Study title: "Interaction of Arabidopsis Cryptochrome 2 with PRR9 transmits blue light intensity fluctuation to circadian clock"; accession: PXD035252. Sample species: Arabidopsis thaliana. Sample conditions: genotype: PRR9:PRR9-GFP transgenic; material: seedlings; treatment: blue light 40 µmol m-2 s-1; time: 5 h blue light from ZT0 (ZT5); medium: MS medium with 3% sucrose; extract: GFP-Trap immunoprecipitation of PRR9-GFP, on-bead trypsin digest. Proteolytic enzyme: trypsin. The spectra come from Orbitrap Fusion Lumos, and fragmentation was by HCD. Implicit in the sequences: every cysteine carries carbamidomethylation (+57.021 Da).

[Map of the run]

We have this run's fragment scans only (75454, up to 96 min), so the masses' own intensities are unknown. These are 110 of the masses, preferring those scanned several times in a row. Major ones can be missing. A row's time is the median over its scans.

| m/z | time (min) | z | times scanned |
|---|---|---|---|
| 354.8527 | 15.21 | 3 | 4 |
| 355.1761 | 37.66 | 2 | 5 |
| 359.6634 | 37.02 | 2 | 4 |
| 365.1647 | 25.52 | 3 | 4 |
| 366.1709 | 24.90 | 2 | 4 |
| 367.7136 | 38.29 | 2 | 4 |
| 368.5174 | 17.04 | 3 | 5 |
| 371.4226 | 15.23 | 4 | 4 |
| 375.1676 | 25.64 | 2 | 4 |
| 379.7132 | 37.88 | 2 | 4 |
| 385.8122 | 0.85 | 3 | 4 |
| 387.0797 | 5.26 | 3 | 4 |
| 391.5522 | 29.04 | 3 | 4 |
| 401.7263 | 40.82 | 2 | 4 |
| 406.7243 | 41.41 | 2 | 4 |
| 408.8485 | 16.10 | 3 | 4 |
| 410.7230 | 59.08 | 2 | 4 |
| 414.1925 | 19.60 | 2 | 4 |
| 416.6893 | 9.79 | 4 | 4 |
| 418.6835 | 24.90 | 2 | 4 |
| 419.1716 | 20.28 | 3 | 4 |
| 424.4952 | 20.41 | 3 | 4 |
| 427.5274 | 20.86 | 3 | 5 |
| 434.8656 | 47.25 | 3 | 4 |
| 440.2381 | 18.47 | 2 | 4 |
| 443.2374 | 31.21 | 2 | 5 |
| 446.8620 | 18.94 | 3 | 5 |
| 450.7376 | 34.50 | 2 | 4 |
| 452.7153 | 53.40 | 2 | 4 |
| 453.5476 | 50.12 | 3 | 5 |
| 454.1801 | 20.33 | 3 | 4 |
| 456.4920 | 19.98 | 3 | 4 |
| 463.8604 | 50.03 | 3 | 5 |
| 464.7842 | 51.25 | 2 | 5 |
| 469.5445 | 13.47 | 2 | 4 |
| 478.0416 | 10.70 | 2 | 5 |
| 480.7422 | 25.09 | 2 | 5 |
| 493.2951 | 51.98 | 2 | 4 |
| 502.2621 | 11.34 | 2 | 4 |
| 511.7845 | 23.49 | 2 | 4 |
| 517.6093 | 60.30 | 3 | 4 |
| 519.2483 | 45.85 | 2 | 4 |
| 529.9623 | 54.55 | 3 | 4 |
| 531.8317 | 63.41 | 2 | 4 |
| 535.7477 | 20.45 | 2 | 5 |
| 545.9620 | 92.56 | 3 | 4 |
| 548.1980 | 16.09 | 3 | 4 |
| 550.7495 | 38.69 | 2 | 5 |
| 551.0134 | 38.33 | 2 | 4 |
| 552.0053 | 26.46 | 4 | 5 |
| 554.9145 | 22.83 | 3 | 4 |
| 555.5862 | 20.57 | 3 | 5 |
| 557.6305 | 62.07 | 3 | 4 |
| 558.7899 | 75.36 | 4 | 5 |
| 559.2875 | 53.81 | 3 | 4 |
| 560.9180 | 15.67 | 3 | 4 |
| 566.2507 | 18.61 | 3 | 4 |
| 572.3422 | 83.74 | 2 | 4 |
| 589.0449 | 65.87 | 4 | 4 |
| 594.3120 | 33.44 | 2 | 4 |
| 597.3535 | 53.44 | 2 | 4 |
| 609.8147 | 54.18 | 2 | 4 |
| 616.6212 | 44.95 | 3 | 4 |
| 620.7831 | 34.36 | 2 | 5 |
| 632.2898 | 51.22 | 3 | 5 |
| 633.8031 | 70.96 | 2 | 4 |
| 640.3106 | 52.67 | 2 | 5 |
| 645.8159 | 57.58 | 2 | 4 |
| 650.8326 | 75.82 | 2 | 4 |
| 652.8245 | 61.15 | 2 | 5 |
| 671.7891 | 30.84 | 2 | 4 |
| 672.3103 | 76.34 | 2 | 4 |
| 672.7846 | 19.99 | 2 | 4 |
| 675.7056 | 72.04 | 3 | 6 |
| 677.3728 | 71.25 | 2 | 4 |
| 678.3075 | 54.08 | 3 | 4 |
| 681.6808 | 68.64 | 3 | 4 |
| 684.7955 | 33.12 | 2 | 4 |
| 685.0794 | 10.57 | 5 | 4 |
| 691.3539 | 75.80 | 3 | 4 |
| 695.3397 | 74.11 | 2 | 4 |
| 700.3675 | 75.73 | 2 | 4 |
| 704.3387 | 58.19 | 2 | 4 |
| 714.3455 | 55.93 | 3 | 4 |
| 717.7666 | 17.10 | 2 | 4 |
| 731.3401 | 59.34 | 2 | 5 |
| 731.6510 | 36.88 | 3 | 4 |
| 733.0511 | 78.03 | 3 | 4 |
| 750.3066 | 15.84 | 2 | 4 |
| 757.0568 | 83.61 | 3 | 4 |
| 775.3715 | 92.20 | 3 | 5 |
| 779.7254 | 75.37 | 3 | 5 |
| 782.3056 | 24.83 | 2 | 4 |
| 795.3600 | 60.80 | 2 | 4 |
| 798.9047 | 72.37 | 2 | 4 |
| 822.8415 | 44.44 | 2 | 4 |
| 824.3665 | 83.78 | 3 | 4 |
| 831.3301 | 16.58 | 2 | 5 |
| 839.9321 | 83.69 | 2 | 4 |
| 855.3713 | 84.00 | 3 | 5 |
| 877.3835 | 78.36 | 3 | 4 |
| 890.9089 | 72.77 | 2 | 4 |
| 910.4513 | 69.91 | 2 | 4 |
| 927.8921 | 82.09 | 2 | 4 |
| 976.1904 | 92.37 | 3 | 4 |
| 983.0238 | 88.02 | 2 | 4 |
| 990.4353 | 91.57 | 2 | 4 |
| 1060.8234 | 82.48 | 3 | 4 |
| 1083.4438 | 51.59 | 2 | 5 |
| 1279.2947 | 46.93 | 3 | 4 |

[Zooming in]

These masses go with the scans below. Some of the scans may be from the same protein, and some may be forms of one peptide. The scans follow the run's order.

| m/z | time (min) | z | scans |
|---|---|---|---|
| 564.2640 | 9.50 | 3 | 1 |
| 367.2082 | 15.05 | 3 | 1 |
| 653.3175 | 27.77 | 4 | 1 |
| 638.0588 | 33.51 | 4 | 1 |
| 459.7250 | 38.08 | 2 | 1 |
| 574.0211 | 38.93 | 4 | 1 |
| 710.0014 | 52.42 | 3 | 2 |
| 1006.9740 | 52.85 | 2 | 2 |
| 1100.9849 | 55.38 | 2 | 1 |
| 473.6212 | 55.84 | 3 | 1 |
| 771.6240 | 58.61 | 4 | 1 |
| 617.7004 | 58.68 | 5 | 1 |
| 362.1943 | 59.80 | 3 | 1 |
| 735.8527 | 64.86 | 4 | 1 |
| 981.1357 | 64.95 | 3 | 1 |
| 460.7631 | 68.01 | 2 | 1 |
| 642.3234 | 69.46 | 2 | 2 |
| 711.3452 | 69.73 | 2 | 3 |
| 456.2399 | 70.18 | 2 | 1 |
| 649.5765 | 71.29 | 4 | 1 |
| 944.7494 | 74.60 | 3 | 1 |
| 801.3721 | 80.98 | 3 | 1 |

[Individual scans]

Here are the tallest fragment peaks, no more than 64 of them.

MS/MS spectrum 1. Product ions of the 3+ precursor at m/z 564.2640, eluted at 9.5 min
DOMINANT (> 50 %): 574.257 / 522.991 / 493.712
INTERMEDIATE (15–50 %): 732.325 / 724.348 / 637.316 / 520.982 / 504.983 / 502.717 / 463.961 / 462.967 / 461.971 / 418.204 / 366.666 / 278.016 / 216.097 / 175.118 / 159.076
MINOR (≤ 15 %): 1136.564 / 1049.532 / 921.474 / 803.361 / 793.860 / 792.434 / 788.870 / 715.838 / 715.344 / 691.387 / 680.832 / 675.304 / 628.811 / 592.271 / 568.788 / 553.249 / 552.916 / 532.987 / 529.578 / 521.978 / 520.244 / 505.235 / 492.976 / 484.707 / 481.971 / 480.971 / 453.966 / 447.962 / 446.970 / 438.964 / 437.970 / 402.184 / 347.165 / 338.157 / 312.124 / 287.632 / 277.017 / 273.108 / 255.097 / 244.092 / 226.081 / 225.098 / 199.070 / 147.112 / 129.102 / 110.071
Candidate: NESSHSQETQRPYK
Assignment confidence: 0.99
Interpreted peaks:
| m/z | ion |
|---|---|
| 147.112 | y1 |
| 691.387 | y5 |
| 792.434 | y6 |
| 921.474 | y7 |
| 1049.532 | y8 |
| 1136.564 | y9 |
| 568.788 | y9++ |
| 637.316 | y10++ |
| 680.832 | y11++ |
| 724.348 | y12++ |
| 788.870 | y13++ |
| 244.092 | b2 |
| 129.102 | y1-H2O |
| 715.344 | y12-H2O++ |
| 715.838 | y12-NH3++ |
| 226.081 | b2-H2O |
| 216.097 | a2 |
| 110.071 | Imm-H |

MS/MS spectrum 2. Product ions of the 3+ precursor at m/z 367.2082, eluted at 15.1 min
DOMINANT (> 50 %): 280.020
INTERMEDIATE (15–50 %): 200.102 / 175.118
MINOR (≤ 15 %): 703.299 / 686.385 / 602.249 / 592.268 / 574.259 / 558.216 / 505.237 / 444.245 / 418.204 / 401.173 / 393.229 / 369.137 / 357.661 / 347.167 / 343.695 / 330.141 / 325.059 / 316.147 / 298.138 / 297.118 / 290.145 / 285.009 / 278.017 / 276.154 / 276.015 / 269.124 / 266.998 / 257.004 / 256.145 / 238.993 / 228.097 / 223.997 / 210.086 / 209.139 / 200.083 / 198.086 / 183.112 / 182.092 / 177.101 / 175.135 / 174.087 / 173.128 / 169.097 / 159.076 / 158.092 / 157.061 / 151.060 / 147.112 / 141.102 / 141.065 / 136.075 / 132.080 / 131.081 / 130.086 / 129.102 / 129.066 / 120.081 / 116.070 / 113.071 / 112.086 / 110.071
Candidate: NSLVNKPAEK
Assignment confidence: 0.90
Interpreted peaks:
| m/z | ion |
|---|---|
| 147.112 | y1 |
| 276.154 | y2 |
| 444.245 | y4 |
| 686.385 | y6 |
| 343.695 | y6++ |
| 393.229 | y7++ |
| 129.102 | y1-H2O |
| 130.086 | y1-NH3 |
| 298.138 | b3-NH3 |
| 174.087 | a2 |

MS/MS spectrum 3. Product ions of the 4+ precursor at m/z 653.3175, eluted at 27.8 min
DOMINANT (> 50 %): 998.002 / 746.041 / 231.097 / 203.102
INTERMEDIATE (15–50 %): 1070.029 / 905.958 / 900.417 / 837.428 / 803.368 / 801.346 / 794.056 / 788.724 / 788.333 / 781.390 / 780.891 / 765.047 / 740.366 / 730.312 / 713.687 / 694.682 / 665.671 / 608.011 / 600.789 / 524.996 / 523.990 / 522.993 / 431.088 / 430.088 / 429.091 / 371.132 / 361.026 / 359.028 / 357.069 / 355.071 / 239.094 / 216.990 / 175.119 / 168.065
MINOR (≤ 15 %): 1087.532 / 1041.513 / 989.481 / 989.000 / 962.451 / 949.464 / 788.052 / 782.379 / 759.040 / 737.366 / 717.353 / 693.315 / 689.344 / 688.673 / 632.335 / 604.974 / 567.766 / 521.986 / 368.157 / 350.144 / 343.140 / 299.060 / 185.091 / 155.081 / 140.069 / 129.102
Candidate: TESGPGSPSHLSNRPSSGGSVTRPSTA
Assignment confidence: 0.90
Interpreted peaks:
| m/z | ion |
|---|---|
| 632.335 | y6 |
| 737.366 | y15++ |
| 780.891 | y16++ |
| 837.428 | y17++ |
| 905.958 | y18++ |
| 998.002 | y20++ |
| 665.671 | y20+++ |
| 1041.513 | y21++ |
| 694.682 | y21+++ |
| 1070.029 | y22++ |
| 713.687 | y22+++ |
| 765.047 | y24+++ |
| 794.056 | y25+++ |
| 231.097 | b2 |
| 989.000 | y20-H2O++ |
| 989.481 | y20-NH3++ |
| 203.102 | a2 |
| 155.081 | int. GP |
| 185.091 | int. SP |
| 781.390 | y16++ M+1 |

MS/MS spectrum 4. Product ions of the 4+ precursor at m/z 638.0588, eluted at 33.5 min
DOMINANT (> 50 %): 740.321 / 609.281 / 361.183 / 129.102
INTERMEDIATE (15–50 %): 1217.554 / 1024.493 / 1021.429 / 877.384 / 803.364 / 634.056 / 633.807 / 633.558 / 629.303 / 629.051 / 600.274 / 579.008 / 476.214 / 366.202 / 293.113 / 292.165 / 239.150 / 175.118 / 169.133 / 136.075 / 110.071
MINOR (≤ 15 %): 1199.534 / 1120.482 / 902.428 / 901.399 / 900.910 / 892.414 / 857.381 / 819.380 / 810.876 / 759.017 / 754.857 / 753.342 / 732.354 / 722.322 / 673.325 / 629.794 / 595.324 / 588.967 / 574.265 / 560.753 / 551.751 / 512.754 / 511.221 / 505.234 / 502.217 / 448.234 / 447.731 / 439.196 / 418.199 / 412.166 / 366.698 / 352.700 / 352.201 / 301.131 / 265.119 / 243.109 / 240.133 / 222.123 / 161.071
Candidate: QKQNLHYEYKPVGSHTYDGER
Assignment confidence: 0.99
Interpreted peaks:
| m/z | ion |
|---|---|
| 175.118 | y1 |
| 361.183 | y3 |
| 476.214 | y4 |
| 740.321 | y6 |
| 877.384 | y7 |
| 439.196 | y7++ |
| 1021.429 | y9 |
| 511.221 | y9++ |
| 560.753 | y10++ |
| 1217.554 | y11 |
| 609.281 | y11++ |
| 673.325 | y12++ |
| 754.857 | y13++ |
| 819.380 | y14++ |
| 900.910 | y15++ |
| 502.217 | y9-H2O++ |
| 551.751 | y10-H2O++ |
| 1199.534 | y11-H2O |
| 600.274 | y11-H2O++ |
| 810.876 | y14-NH3++ |
| 239.150 | b2-H2O |
| 240.133 | b2-NH3 |
| 595.324 | b5-NH3 |
| 366.202 | b6-H2O++ |
| 366.698 | b6-NH3++ |
| 447.731 | b7-H2O++ |
| 1024.493 | b8-NH3 |
| 512.754 | b8-NH3++ |
| 633.558 | prec-H2O++++ |
| 633.807 | prec-NH3++++ |
| 243.109 | int. QN |
| 265.119 | int. TY |
| 292.165 | int. YK |
| 293.113 | int. YE |
| 301.131 | int. HY |
| 110.071 | Imm-H |
| 136.075 | Imm-Y |
| 634.056 | prec-NH3++++ M+1 |

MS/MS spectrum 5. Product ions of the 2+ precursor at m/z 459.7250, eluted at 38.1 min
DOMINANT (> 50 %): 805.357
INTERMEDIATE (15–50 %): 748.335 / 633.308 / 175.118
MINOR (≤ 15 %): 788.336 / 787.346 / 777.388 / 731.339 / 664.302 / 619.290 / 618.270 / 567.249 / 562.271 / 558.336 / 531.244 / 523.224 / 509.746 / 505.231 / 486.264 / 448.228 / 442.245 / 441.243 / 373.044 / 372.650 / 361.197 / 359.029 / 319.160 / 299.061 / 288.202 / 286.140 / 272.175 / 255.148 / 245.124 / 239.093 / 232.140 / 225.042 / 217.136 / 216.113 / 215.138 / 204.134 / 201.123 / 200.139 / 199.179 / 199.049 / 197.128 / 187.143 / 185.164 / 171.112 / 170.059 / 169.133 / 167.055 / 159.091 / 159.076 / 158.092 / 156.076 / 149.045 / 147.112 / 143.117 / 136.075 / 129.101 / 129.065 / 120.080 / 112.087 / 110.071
Candidate: IGDANSWR
Assignment confidence: 0.99
Interpreted peaks:
| m/z | ion |
|---|---|
| 175.118 | y1 |
| 361.197 | y2 |
| 448.228 | y3 |
| 562.271 | y4 |
| 633.308 | y5 |
| 748.335 | y6 |
| 805.357 | y7 |
| 171.112 | b2 |
| 286.140 | b3 |
| 158.092 | y1-NH3 |
| 787.346 | y7-H2O |
| 788.336 | y7-NH3 |
| 143.117 | a2 |
| 112.087 | Imm-R-NH3 |
| 159.091 | Imm-W |

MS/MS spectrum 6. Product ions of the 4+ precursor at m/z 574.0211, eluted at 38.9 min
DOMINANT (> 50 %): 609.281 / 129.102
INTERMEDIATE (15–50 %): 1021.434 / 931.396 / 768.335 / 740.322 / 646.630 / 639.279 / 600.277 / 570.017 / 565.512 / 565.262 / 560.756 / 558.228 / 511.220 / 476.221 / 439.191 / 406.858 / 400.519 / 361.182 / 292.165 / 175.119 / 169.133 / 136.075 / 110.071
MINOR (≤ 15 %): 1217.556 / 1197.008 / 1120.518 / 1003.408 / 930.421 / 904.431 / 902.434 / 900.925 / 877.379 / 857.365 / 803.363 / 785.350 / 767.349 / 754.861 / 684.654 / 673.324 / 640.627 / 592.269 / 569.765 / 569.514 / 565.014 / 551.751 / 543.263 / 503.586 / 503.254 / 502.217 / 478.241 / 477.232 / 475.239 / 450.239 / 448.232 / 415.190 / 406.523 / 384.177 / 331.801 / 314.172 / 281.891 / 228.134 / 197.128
Compared with scan 4, this peptide measures about 256.15 Da lighter. Shared peaks include that scan's y9, y9++, y10++, y11, y11++, y12++, y13++ and y15++.
Candidate: QNLHYEYKPVGSHTYDGER
Assignment confidence: 0.99
Interpreted peaks:
| m/z | ion |
|---|---|
| 175.119 | y1 |
| 361.182 | y3 |
| 639.279 | y5 |
| 740.322 | y6 |
| 877.379 | y7 |
| 439.191 | y7++ |
| 1021.434 | y9 |
| 511.220 | y9++ |
| 1120.518 | y10 |
| 560.756 | y10++ |
| 1217.556 | y11 |
| 609.281 | y11++ |
| 406.523 | y11+++ |
| 673.324 | y12++ |
| 754.861 | y13++ |
| 900.925 | y15++ |
| 646.630 | y16+++ |
| 785.350 | b6 |
| 502.217 | y9-H2O++ |
| 551.751 | y10-H2O++ |
| 600.277 | y11-H2O++ |
| 475.239 | b4-H2O |
| 476.221 | b4-NH3 |
| 767.349 | b6-H2O |
| 768.335 | b6-NH3 |
| 384.177 | b6-H2O++ |
| 930.421 | b7-H2O |
| 931.396 | b7-NH3 |
| 569.514 | prec-H2O++++ |
| 569.765 | prec-NH3++++ |
| 169.133 | int. PV-CO |
| 197.128 | int. PV |
| 228.134 | int. NL |
| 292.165 | int. YK |
| 478.241 | int. PVGSH |
| 110.071 | Imm-H |
| 136.075 | Imm-Y |
| 406.858 | y11+++ M+1 |
| 570.017 | prec-NH3++++ M+1 |

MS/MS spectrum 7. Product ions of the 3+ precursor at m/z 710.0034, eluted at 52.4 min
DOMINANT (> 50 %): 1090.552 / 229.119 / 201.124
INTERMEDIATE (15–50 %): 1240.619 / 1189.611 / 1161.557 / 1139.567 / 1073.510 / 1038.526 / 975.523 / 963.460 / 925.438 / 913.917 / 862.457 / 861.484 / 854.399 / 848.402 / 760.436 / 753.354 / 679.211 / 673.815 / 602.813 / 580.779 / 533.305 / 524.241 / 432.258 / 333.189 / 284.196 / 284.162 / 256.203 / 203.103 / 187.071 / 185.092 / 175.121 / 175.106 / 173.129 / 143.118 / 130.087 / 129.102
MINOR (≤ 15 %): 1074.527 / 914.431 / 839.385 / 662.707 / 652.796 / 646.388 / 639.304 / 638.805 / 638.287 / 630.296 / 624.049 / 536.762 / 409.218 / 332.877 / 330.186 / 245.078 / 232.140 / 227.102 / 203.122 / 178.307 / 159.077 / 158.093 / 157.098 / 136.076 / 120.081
Candidate: TTVMSGSSHTTLATNTESFR
Assignment confidence: 0.99
Interpreted peaks:
| m/z | ion |
|---|---|
| 175.121 | y1 |
| 409.218 | y3 |
| 639.304 | y5 |
| 753.354 | y6 |
| 854.399 | y7 |
| 925.438 | y8 |
| 1038.526 | y9 |
| 1139.567 | y10 |
| 1240.619 | y11 |
| 848.402 | y16++ |
| 913.917 | y17++ |
| 963.460 | y18++ |
| 203.103 | b2 |
| 158.093 | y1-NH3 |
| 839.385 | y16-H2O++ |
| 185.092 | b2-H2O |
| 284.162 | b3-H2O |
| 175.106 | a2 |
| 120.081 | Imm-F |
Likely co-fragmented peptide: VEVDNTNLTVTGR, 2+, precursor 709.37. Ions: b2 229.119, y2 232.140, y3 333.189, y4 432.258, y5 533.305, y6 646.388, y7 760.436, y8 861.484, y9 975.523, y10 1090.552

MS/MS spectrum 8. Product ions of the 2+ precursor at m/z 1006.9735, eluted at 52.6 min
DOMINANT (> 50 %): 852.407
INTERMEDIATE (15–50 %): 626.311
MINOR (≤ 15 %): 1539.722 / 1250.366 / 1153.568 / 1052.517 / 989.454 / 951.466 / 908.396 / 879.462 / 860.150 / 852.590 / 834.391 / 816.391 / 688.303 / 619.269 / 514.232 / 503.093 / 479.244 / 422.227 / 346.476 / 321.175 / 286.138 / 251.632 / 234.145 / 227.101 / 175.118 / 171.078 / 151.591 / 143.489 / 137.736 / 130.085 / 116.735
Candidate: ADVSTGGGSQTTVPEFGTSSK
Assignment confidence: 0.99
Interpreted peaks:
| m/z | ion |
|---|---|
| 234.145 | y2 |
| 321.175 | y3 |
| 422.227 | y4 |
| 479.244 | y5 |
| 626.311 | y6 |
| 852.407 | y8 |
| 951.466 | y9 |
| 1052.517 | y10 |
| 1153.568 | y11 |
| 1539.722 | y16 |
| 286.138 | b3 |
| 130.085 | y1-NH3 |
| 834.391 | y8-H2O |
| 227.101 | int. PE |
| 619.269 | int. PEFGTS |

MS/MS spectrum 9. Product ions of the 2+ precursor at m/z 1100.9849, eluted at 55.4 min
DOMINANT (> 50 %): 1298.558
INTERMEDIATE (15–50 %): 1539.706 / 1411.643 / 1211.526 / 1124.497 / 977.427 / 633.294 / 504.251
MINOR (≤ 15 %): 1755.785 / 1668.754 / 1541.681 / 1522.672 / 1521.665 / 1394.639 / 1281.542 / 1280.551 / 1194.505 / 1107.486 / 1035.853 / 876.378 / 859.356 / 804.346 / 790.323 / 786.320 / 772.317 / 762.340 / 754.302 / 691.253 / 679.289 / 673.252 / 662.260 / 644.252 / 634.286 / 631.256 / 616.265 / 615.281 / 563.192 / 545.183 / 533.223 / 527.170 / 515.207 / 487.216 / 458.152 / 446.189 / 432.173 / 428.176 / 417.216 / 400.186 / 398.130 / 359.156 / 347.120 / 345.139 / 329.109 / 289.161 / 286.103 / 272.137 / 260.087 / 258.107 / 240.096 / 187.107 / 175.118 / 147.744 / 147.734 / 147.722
Candidate: VSGDSSEQISSFTNEESQNR
Assignment confidence: 0.99
Interpreted peaks:
| m/z | ion |
|---|---|
| 175.118 | y1 |
| 289.161 | y2 |
| 417.216 | y3 |
| 504.251 | y4 |
| 633.294 | y5 |
| 762.340 | y6 |
| 876.378 | y7 |
| 977.427 | y8 |
| 1124.497 | y9 |
| 1211.526 | y10 |
| 1298.558 | y11 |
| 1411.643 | y12 |
| 1539.706 | y13 |
| 1668.754 | y14 |
| 1755.785 | y15 |
| 187.107 | b2 |
| 359.156 | b4 |
| 446.189 | b5 |
| 533.223 | b6 |
| 662.260 | b7 |
| 790.323 | b8 |
| 272.137 | y2-NH3 |
| 615.281 | y5-H2O |
| 616.265 | y5-NH3 |
| 859.356 | y7-NH3 |
| 1194.505 | y10-NH3 |
| 1280.551 | y11-H2O |
| 1281.542 | y11-NH3 |
| 1522.672 | y13-NH3 |
| 428.176 | b5-H2O |
| 515.207 | b6-H2O |
| 644.252 | b7-H2O |
| 772.317 | b8-H2O |
| 240.096 | int. EQ-H2O |
| 258.107 | int. EQ |
| 260.087 | int. SGD |
| 345.139 | int. SEQ |
| 347.120 | int. SGDS |
| 432.173 | int. SSEQ |

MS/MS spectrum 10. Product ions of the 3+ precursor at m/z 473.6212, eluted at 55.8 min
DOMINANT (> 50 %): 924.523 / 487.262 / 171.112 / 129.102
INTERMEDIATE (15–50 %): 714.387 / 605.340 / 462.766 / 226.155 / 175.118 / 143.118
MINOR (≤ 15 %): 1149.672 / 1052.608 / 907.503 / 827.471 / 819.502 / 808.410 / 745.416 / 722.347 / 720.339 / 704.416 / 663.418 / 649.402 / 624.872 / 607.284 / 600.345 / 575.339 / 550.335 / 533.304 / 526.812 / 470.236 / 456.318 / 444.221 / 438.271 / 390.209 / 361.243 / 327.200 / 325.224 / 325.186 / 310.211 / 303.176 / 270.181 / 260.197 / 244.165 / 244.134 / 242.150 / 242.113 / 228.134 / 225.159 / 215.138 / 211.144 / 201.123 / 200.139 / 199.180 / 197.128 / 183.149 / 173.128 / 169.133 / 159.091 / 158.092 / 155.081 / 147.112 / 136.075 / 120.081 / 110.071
Candidate: VAVPKPINLPSQR
Assignment confidence: 0.99
Interpreted peaks:
| m/z | ion |
|---|---|
| 175.118 | y1 |
| 303.176 | y2 |
| 390.209 | y3 |
| 487.262 | y4 |
| 244.134 | y4++ |
| 600.345 | y5 |
| 714.387 | y6 |
| 827.471 | y7 |
| 924.523 | y8 |
| 462.766 | y8++ |
| 526.812 | y9++ |
| 1149.672 | y10 |
| 575.339 | y10++ |
| 624.872 | y11++ |
| 171.112 | b2 |
| 270.181 | b3 |
| 819.502 | b8 |
| 158.092 | y1-NH3 |
| 470.236 | y4-NH3 |
| 907.503 | y8-NH3 |
| 143.118 | a2 |
| 169.133 | int. VP-CO |
| 183.149 | int. PI-CO |
| 197.128 | int. VP |
| 200.139 | int. IN-CO |
| 211.144 | int. PI |
| 226.155 | int. PK |
| 228.134 | int. IN |
| 325.186 | int. PIN |
| 325.224 | int. VPK |
| 438.271 | int. PINL |
| 550.335 | int. PKPIN |
| 663.418 | int. PKPINL |

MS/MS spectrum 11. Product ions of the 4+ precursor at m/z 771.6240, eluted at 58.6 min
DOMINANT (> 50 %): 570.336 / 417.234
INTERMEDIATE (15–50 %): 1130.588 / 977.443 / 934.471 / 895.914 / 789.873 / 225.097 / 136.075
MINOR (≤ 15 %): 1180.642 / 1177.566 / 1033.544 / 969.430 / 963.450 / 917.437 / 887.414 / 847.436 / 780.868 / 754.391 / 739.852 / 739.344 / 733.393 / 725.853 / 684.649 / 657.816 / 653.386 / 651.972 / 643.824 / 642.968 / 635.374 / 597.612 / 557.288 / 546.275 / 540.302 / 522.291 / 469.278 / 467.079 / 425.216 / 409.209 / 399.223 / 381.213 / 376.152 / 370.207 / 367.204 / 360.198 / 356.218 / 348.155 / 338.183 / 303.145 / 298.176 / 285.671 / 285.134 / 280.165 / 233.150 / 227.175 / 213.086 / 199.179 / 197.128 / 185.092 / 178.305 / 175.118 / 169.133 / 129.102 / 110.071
Candidate: SHISNVGRPNDHYTPDYPVSNYPLGQR
Assignment confidence: 0.99
Interpreted peaks:
| m/z | ion |
|---|---|
| 175.118 | y1 |
| 360.198 | y3 |
| 570.336 | y5 |
| 285.671 | y5++ |
| 733.393 | y6 |
| 367.204 | y6++ |
| 847.436 | y7 |
| 934.471 | y8 |
| 1033.544 | y9 |
| 1130.588 | y10 |
| 225.097 | b2 |
| 338.183 | b3 |
| 425.216 | b4 |
| 1177.566 | b11 |
| 657.816 | b12++ |
| 739.344 | b13++ |
| 789.873 | b14++ |
| 895.914 | b16++ |
| 597.612 | b16+++ |
| 977.443 | b17++ |
| 651.972 | b17+++ |
| 917.437 | y8-NH3 |
| 557.288 | y10-NH3++ |
| 780.868 | b14-H2O++ |
| 887.414 | b16-NH3++ |
| 169.133 | int. PV-CO |
| 185.092 | int. PD-CO |
| 197.128 | int. PV |
| 213.086 | int. PD |
| 376.152 | int. PDY |
| 110.071 | Imm-H |
| 136.075 | Imm-Y |

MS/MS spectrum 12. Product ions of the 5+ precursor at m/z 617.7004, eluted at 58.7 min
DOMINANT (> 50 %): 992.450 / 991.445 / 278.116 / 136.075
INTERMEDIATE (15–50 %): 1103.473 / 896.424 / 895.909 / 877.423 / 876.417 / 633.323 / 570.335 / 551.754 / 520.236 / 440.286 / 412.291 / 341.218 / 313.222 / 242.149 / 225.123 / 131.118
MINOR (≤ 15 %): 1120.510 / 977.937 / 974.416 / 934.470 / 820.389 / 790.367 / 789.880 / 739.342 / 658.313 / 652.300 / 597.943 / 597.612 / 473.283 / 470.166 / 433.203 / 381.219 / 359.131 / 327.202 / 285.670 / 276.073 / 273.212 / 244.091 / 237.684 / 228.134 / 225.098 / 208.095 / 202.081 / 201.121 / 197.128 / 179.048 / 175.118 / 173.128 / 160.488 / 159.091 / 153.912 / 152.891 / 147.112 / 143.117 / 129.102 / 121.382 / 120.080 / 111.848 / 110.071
Candidate: SHISNVGRPNDHYTPDYPVSNYPLGQR at M+1
Assignment confidence: 0.85
Interpreted peaks:
| m/z | ion |
|---|---|
| 175.118 | y1 |
| 473.283 | y4 |
| 570.335 | y5 |
| 285.670 | y5++ |
| 934.470 | y8 |
| 225.098 | b2 |
| 739.342 | b13++ |
| 789.880 | b14++ |
| 895.909 | b16++ |
| 597.612 | b16+++ |
| 876.417 | y15-H2O++ |
| 110.071 | Imm-H |
| 136.075 | Imm-Y |
| 597.943 | b16+++ M+1 |

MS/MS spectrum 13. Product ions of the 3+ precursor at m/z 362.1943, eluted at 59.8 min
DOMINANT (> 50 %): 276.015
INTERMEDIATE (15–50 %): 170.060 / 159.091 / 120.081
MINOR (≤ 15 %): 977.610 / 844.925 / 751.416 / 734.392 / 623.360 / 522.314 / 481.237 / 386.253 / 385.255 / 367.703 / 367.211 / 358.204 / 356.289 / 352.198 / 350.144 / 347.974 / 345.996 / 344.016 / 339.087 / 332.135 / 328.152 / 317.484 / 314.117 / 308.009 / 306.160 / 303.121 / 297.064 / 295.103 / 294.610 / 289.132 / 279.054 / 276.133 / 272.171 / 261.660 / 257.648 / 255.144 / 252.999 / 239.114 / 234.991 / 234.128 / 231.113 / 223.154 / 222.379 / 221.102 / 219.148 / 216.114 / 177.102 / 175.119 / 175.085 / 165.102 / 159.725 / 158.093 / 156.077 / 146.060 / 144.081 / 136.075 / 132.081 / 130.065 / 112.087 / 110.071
Candidate: WFQTHLPR
Assignment confidence: 0.99
Interpreted peaks:
| m/z | ion |
|---|---|
| 175.119 | y1 |
| 272.171 | y2 |
| 385.255 | y3 |
| 522.314 | y4 |
| 261.660 | y4++ |
| 623.360 | y5 |
| 751.416 | y6 |
| 158.093 | y1-NH3 |
| 255.144 | y2-NH3 |
| 734.392 | y6-NH3 |
| 367.211 | y6-H2O++ |
| 367.703 | y6-NH3++ |
| 306.160 | a2 |
| 352.198 | int. THL |
| 110.071 | Imm-H |
| 112.087 | Imm-R-NH3 |
| 120.081 | Imm-F |
| 159.091 | Imm-W |

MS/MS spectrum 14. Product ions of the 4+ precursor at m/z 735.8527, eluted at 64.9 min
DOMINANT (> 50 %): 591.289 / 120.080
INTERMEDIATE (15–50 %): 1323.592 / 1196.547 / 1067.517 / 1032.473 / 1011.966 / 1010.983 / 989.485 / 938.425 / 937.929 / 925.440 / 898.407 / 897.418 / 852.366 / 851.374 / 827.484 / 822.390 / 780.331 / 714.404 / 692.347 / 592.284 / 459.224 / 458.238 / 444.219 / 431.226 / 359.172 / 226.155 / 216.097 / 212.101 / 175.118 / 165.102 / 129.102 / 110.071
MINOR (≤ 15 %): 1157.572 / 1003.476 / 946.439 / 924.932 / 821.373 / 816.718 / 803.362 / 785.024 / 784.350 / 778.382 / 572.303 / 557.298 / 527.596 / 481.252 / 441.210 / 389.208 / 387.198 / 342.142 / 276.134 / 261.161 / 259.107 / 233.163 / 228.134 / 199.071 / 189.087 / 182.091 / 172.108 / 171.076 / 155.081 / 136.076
Candidate: ESFLLNTDPKPTHHGAYPNETFGPDR
Assignment confidence: 0.90
Interpreted peaks:
| m/z | ion |
|---|---|
| 175.118 | y1 |
| 387.198 | y3 |
| 444.219 | y4 |
| 591.289 | y5 |
| 821.373 | y7 |
| 1032.473 | y9 |
| 1323.592 | y12 |
| 898.407 | y16++ |
| 1010.983 | y18++ |
| 1003.476 | b18++ |
| 803.362 | y7-H2O |
| 199.071 | b2-H2O |
| 459.224 | b4-H2O |
| 572.303 | b5-H2O |
| 946.439 | b17-NH3++ |
| 189.087 | a2 |
| 155.081 | int. GP |
| 212.101 | int. PN |
| 216.097 | int. NT |
| 226.155 | int. PK |
| 228.134 | int. LN |
| 233.163 | int. FL-CO |
| 261.161 | int. FL |
| 110.071 | Imm-H |
| 120.080 | Imm-F |
| 136.076 | Imm-Y |

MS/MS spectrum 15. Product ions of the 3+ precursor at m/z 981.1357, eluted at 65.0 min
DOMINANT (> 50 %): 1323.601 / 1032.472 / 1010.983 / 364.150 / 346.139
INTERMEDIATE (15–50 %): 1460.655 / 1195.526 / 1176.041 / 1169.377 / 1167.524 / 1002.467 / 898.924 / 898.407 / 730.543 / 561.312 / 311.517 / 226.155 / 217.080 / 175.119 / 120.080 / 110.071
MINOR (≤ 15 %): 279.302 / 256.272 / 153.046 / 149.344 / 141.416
Candidate: ESFLLNTDPKPTHHGAYPNETFGPDR at M+1
Assignment confidence: 0.90
Interpreted peaks:
| m/z | ion |
|---|---|
| 175.119 | y1 |
| 1032.472 | y9 |
| 1195.526 | y10 |
| 1323.601 | y12 |
| 1460.655 | y13 |
| 898.407 | y16++ |
| 1010.983 | y18++ |
| 1176.041 | y21++ |
| 217.080 | b2 |
| 364.150 | b3 |
| 1002.467 | y18-NH3++ |
| 1167.524 | y21-NH3++ |
| 346.139 | b3-H2O |
| 226.155 | int. PK |
| 561.312 | int. PKPTH |
| 110.071 | Imm-H |
| 120.080 | Imm-F |

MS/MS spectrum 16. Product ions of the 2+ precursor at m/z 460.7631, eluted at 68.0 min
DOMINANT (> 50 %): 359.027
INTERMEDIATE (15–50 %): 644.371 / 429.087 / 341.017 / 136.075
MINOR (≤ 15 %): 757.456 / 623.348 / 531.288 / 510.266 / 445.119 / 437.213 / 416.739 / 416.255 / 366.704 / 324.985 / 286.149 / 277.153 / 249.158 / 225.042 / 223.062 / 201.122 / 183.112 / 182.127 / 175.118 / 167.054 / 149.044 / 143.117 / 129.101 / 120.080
Candidate: YLLDLQR
Assignment confidence: 0.50
Also possible: YLLDIQR, probability 0.50
The I/L forms fit the peaks equally well.
Interpreted peaks (first sequence):
| m/z | ion |
|---|---|
| 175.118 | y1 |
| 416.255 | y3 |
| 531.288 | y4 |
| 644.371 | y5 |
| 757.456 | y6 |
| 277.153 | b2 |
| 286.149 | y2-NH3 |
| 249.158 | a2 |
| 136.075 | Imm-Y |

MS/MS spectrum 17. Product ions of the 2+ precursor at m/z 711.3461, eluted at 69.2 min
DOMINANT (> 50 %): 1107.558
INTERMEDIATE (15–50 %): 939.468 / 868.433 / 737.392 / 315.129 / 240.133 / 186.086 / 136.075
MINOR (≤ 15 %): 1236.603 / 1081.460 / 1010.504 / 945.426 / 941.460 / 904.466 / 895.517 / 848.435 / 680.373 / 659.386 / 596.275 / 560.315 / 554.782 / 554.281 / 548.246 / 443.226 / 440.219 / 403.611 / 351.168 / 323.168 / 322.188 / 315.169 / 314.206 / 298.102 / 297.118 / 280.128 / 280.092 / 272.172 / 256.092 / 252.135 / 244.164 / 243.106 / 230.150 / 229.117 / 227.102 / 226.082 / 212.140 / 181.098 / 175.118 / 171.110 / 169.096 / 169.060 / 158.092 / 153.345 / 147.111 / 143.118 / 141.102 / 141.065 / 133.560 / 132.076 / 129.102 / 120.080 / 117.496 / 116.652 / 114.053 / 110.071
Candidate: NAEPAAMGGTSIFR
Assignment confidence: 0.99
Interpreted peaks:
| m/z | ion |
|---|---|
| 175.118 | y1 |
| 322.188 | y2 |
| 680.373 | y6 |
| 737.392 | y7 |
| 868.433 | y8 |
| 939.468 | y9 |
| 1010.504 | y10 |
| 1107.558 | y11 |
| 554.281 | y11++ |
| 1236.603 | y12 |
| 186.086 | b2 |
| 315.129 | b3 |
| 169.060 | b2-NH3 |
| 297.118 | b3-H2O |
| 298.102 | b3-NH3 |
| 158.092 | a2 |
| 141.102 | int. PA-CO |
| 169.096 | int. PA |
| 227.102 | int. EP |
| 240.133 | int. PAA |
| 120.080 | Imm-F |
| 554.782 | y11++ M+1 |

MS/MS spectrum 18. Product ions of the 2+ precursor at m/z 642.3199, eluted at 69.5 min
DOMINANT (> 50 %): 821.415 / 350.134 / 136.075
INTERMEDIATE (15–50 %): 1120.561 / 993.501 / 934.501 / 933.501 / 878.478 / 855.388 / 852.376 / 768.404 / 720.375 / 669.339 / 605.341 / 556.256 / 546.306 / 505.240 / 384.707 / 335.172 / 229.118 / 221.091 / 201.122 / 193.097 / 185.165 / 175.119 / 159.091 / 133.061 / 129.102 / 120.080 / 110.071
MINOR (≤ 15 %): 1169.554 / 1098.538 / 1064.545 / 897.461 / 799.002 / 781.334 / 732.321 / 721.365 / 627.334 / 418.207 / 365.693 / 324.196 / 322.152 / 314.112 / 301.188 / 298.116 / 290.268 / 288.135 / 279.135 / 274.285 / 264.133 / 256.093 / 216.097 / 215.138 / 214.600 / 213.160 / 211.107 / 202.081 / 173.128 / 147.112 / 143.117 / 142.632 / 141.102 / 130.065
Candidate: YGEITDSVIMR
Assignment confidence: 0.99
Interpreted peaks:
| m/z | ion |
|---|---|
| 175.119 | y1 |
| 605.341 | y5 |
| 720.375 | y6 |
| 821.415 | y7 |
| 934.501 | y8 |
| 1120.561 | y10 |
| 221.091 | b2 |
| 350.134 | b3 |
| 193.097 | a2 |
| 136.075 | Imm-Y |

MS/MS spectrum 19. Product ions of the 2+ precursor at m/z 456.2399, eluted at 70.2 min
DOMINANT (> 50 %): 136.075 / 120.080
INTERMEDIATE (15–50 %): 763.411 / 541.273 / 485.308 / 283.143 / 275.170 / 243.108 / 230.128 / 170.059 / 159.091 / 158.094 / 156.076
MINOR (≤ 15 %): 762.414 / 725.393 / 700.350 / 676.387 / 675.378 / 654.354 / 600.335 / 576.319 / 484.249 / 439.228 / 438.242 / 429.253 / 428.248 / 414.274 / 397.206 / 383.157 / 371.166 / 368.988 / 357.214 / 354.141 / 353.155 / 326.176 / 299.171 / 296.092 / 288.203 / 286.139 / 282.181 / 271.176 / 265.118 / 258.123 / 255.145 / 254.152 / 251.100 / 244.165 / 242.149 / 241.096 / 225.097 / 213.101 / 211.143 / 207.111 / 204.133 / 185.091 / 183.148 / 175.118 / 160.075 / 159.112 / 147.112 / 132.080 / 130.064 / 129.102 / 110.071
Candidate: WALGLQSH
Assignment confidence: 0.99
Interpreted peaks:
| m/z | ion |
|---|---|
| 156.076 | y1 |
| 243.108 | y2 |
| 371.166 | y3 |
| 484.249 | y4 |
| 541.273 | y5 |
| 654.354 | y6 |
| 725.393 | y7 |
| 258.123 | b2 |
| 225.097 | y2-H2O |
| 353.155 | y3-H2O |
| 354.141 | y3-NH3 |
| 230.128 | a2 |
| 242.149 | int. ALG |
| 299.171 | int. GLQ |
| 110.071 | Imm-H |
| 159.091 | Imm-W |

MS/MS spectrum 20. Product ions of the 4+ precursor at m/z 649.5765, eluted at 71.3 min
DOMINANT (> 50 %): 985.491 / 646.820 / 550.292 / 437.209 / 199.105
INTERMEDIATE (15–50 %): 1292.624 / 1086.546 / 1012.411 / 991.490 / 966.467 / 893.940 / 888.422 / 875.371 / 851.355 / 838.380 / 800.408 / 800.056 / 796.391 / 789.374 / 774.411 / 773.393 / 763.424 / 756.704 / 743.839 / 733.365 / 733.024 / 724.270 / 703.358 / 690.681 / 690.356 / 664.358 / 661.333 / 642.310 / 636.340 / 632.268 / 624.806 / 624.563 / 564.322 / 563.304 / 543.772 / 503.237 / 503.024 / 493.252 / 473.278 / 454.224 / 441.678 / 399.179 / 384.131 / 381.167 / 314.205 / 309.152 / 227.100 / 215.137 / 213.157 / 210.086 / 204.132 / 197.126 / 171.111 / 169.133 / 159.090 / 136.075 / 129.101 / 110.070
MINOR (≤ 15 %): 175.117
Candidate: TPEAGASPVGHWIPAHVDHYGLGAR
Assignment confidence: 0.99
Interpreted peaks:
| m/z | ion |
|---|---|
| 175.117 | y1 |
| 473.278 | y5 |
| 636.340 | y6 |
| 773.393 | y7 |
| 888.422 | y8 |
| 1292.624 | y12 |
| 646.820 | y12++ |
| 703.358 | y13++ |
| 796.391 | y14++ |
| 991.490 | y18++ |
| 661.333 | y18+++ |
| 690.356 | y19+++ |
| 733.024 | y21+++ |
| 756.704 | y22+++ |
| 199.105 | b2 |
| 399.179 | b4 |
| 381.167 | b4-H2O |
| 171.111 | a2 |
| 110.070 | Imm-H |
| 136.075 | Imm-Y |
| 159.090 | Imm-W |
| 733.365 | y21+++ M+1 |
Likely co-fragmented peptide: VLTPVFPDGTPR, 2+, precursor 649.86. Ions: b2 213.157, b3 314.205, y6 642.310, y7 789.374, y9 985.491, y10 1086.546

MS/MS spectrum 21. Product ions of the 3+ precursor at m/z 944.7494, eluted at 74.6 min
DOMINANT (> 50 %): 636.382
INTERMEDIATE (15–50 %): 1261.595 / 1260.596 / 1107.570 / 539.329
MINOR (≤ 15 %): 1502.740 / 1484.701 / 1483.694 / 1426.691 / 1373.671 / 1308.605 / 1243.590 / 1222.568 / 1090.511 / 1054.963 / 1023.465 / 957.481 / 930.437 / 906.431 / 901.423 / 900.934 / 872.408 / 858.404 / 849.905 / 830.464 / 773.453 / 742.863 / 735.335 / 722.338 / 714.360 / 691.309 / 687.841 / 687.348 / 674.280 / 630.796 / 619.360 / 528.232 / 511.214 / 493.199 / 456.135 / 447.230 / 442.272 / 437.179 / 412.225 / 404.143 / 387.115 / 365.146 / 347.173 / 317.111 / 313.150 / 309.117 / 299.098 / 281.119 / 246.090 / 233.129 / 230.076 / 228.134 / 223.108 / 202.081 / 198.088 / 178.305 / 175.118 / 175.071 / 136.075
Candidate: SSNDSYASYGGPYGGFDGGYGHPPGPIR
Assignment confidence: 0.90
Interpreted peaks:
| m/z | ion |
|---|---|
| 175.118 | y1 |
| 442.272 | y4 |
| 539.329 | y5 |
| 636.382 | y6 |
| 773.453 | y7 |
| 830.464 | y8 |
| 1107.570 | y11 |
| 1426.691 | y14 |
| 1483.694 | y15 |
| 872.408 | y17++ |
| 900.934 | y18++ |
| 175.071 | b2 |
| 404.143 | b4 |
| 619.360 | y6-NH3 |
| 387.115 | b4-NH3 |
| 230.076 | int. DGG |
| 299.098 | int. SND-H2O |
| 317.111 | int. SND |
| 365.146 | int. SYGG |
| 136.075 | Imm-Y |
| 1484.701 | y15 M+1 |

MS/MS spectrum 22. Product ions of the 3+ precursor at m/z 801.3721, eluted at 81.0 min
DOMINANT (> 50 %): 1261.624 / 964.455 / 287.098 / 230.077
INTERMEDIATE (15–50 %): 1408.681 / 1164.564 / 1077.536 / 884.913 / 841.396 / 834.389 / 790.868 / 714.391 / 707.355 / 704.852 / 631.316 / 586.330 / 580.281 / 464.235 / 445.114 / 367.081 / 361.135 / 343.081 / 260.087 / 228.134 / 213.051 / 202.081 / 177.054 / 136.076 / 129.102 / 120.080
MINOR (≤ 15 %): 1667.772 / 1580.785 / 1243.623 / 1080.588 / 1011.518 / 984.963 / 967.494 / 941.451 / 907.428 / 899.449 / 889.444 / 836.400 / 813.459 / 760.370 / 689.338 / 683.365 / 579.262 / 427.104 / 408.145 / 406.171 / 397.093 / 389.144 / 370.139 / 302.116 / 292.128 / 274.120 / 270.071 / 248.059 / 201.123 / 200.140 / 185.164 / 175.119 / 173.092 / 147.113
Candidate: NDGFSLTSGDFPSLGAEKDTSEK
Assignment confidence: 0.99
Interpreted peaks:
| m/z | ion |
|---|---|
| 147.113 | y1 |
| 464.235 | y4 |
| 579.262 | y5 |
| 707.355 | y6 |
| 836.400 | y7 |
| 907.428 | y8 |
| 964.455 | y9 |
| 1077.536 | y10 |
| 1164.564 | y11 |
| 1261.624 | y12 |
| 631.316 | y12++ |
| 1408.681 | y13 |
| 704.852 | y13++ |
| 790.868 | y15++ |
| 1667.772 | y16 |
| 834.389 | y16++ |
| 884.913 | y17++ |
| 941.451 | y18++ |
| 984.963 | y19++ |
| 230.077 | b2 |
| 287.098 | b3 |
| 129.102 | y1-H2O |
| 173.092 | y3-H2O++ |
| 689.338 | y6-H2O |
| 1243.623 | y12-H2O |
| 213.051 | b2-NH3 |
| 270.071 | b3-NH3 |
| 202.081 | a2 |
| 201.123 | int. SL |
| 260.087 | int. SGD |
| 274.120 | int. GFS-H2O |
| 292.128 | int. GFS |
| 361.135 | int. TSGD |
| 120.080 | Imm-F |

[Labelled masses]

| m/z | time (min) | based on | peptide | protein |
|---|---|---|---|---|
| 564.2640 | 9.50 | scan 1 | NESSHSQETQRPYK | MOS1 |
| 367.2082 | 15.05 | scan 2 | NSLVNKPAEK | MOS1 |
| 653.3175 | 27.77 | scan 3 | TESGPGSPSHLSNRPSSGGSVTRPSTA | MOS1 |
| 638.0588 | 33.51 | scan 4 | QKQNLHYEYKPVGSHTYDGER | MOS1 |
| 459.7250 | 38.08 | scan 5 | IGDANSWR | MOS1 |
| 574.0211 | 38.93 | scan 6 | QNLHYEYKPVGSHTYDGER | MOS1 |
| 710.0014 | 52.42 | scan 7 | TTVMSGSSHTTLATNTESFR | MOS1 |
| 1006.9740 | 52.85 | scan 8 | ADVSTGGGSQTTVPEFGTSSK | MOS1 |
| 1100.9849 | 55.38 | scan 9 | VSGDSSEQISSFTNEESQNR | MOS1 |
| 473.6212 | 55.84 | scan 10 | VAVPKPINLPSQR | MOS1 |
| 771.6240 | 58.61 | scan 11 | SHISNVGRPNDHYTPDYPVSNYPLGQR | Protein kinase domain-containing protein (A0A178UE09) |
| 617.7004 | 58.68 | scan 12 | SHISNVGRPNDHYTPDYPVSNYPLGQR at M+1 | Protein kinase domain-containing protein (A0A178UE09) |
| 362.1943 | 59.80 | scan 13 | WFQTHLPR | KIN11 |
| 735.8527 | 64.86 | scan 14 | ESFLLNTDPKPTHHGAYPNETFGPDR | Protein kinase domain-containing protein (A0A178UE09) |
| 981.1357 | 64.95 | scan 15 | ESFLLNTDPKPTHHGAYPNETFGPDR at M+1 | Protein kinase domain-containing protein (A0A178UE09) |
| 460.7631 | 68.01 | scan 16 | YLLDLQR (I or L uncertain) | KIN11 (or a close relative) |
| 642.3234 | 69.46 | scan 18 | YGEITDSVIMR | RRM domain-containing protein (A0A178VK17) |
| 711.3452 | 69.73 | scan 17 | NAEPAAMGGTSIFR | MOS1 |
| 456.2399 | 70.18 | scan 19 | WALGLQSH | KIN11 |
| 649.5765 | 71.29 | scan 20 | TPEAGASPVGHWIPAHVDHYGLGAR | KIN11 |
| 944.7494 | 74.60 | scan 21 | SSNDSYASYGGPYGGFDGGYGHPPGPIR | RRM domain-containing protein (A0A178VK17) |
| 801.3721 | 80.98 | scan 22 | NDGFSLTSGDFPSLGAEKDTSEK | MOS1 |

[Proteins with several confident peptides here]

- Scans 1, 2, 3, 4, 5, 6, 7, 8, 9, 10, 17 and 22: 12 peptides of Protein MODIFIER OF SNC1 1 (MOS1, Q9SB63). These scans cover residues 25-37, 75-101, 182-204, 240-247, 426-439, 581-594, 623-642, 912-931, 947-956, 974-994 and 1343-1363 of its 1412 residues.
- Scans 11, 12, 14 and 15: 2 peptides of Protein kinase domain-containing protein (At5g57610, A0A178UE09). These scans cover residues 375-400 and 420-446 of its 1054 residues.
- Scans 13, 16, 19 and 20: 4 peptides of SNF1-related protein kinase catalytic subunit alpha KIN11 (KIN11, P92958). These scans cover residues 271-278, 360-384, 393-400 and 484-490 of its 512 residues. 1 of the peptides could also come from a close relative.
- Scans 18 and 21: 2 peptides of RRM domain-containing protein (AXX17_At3g13400, A0A178VK17). These scans cover residues 42-52 and 252-279 of its 404 residues.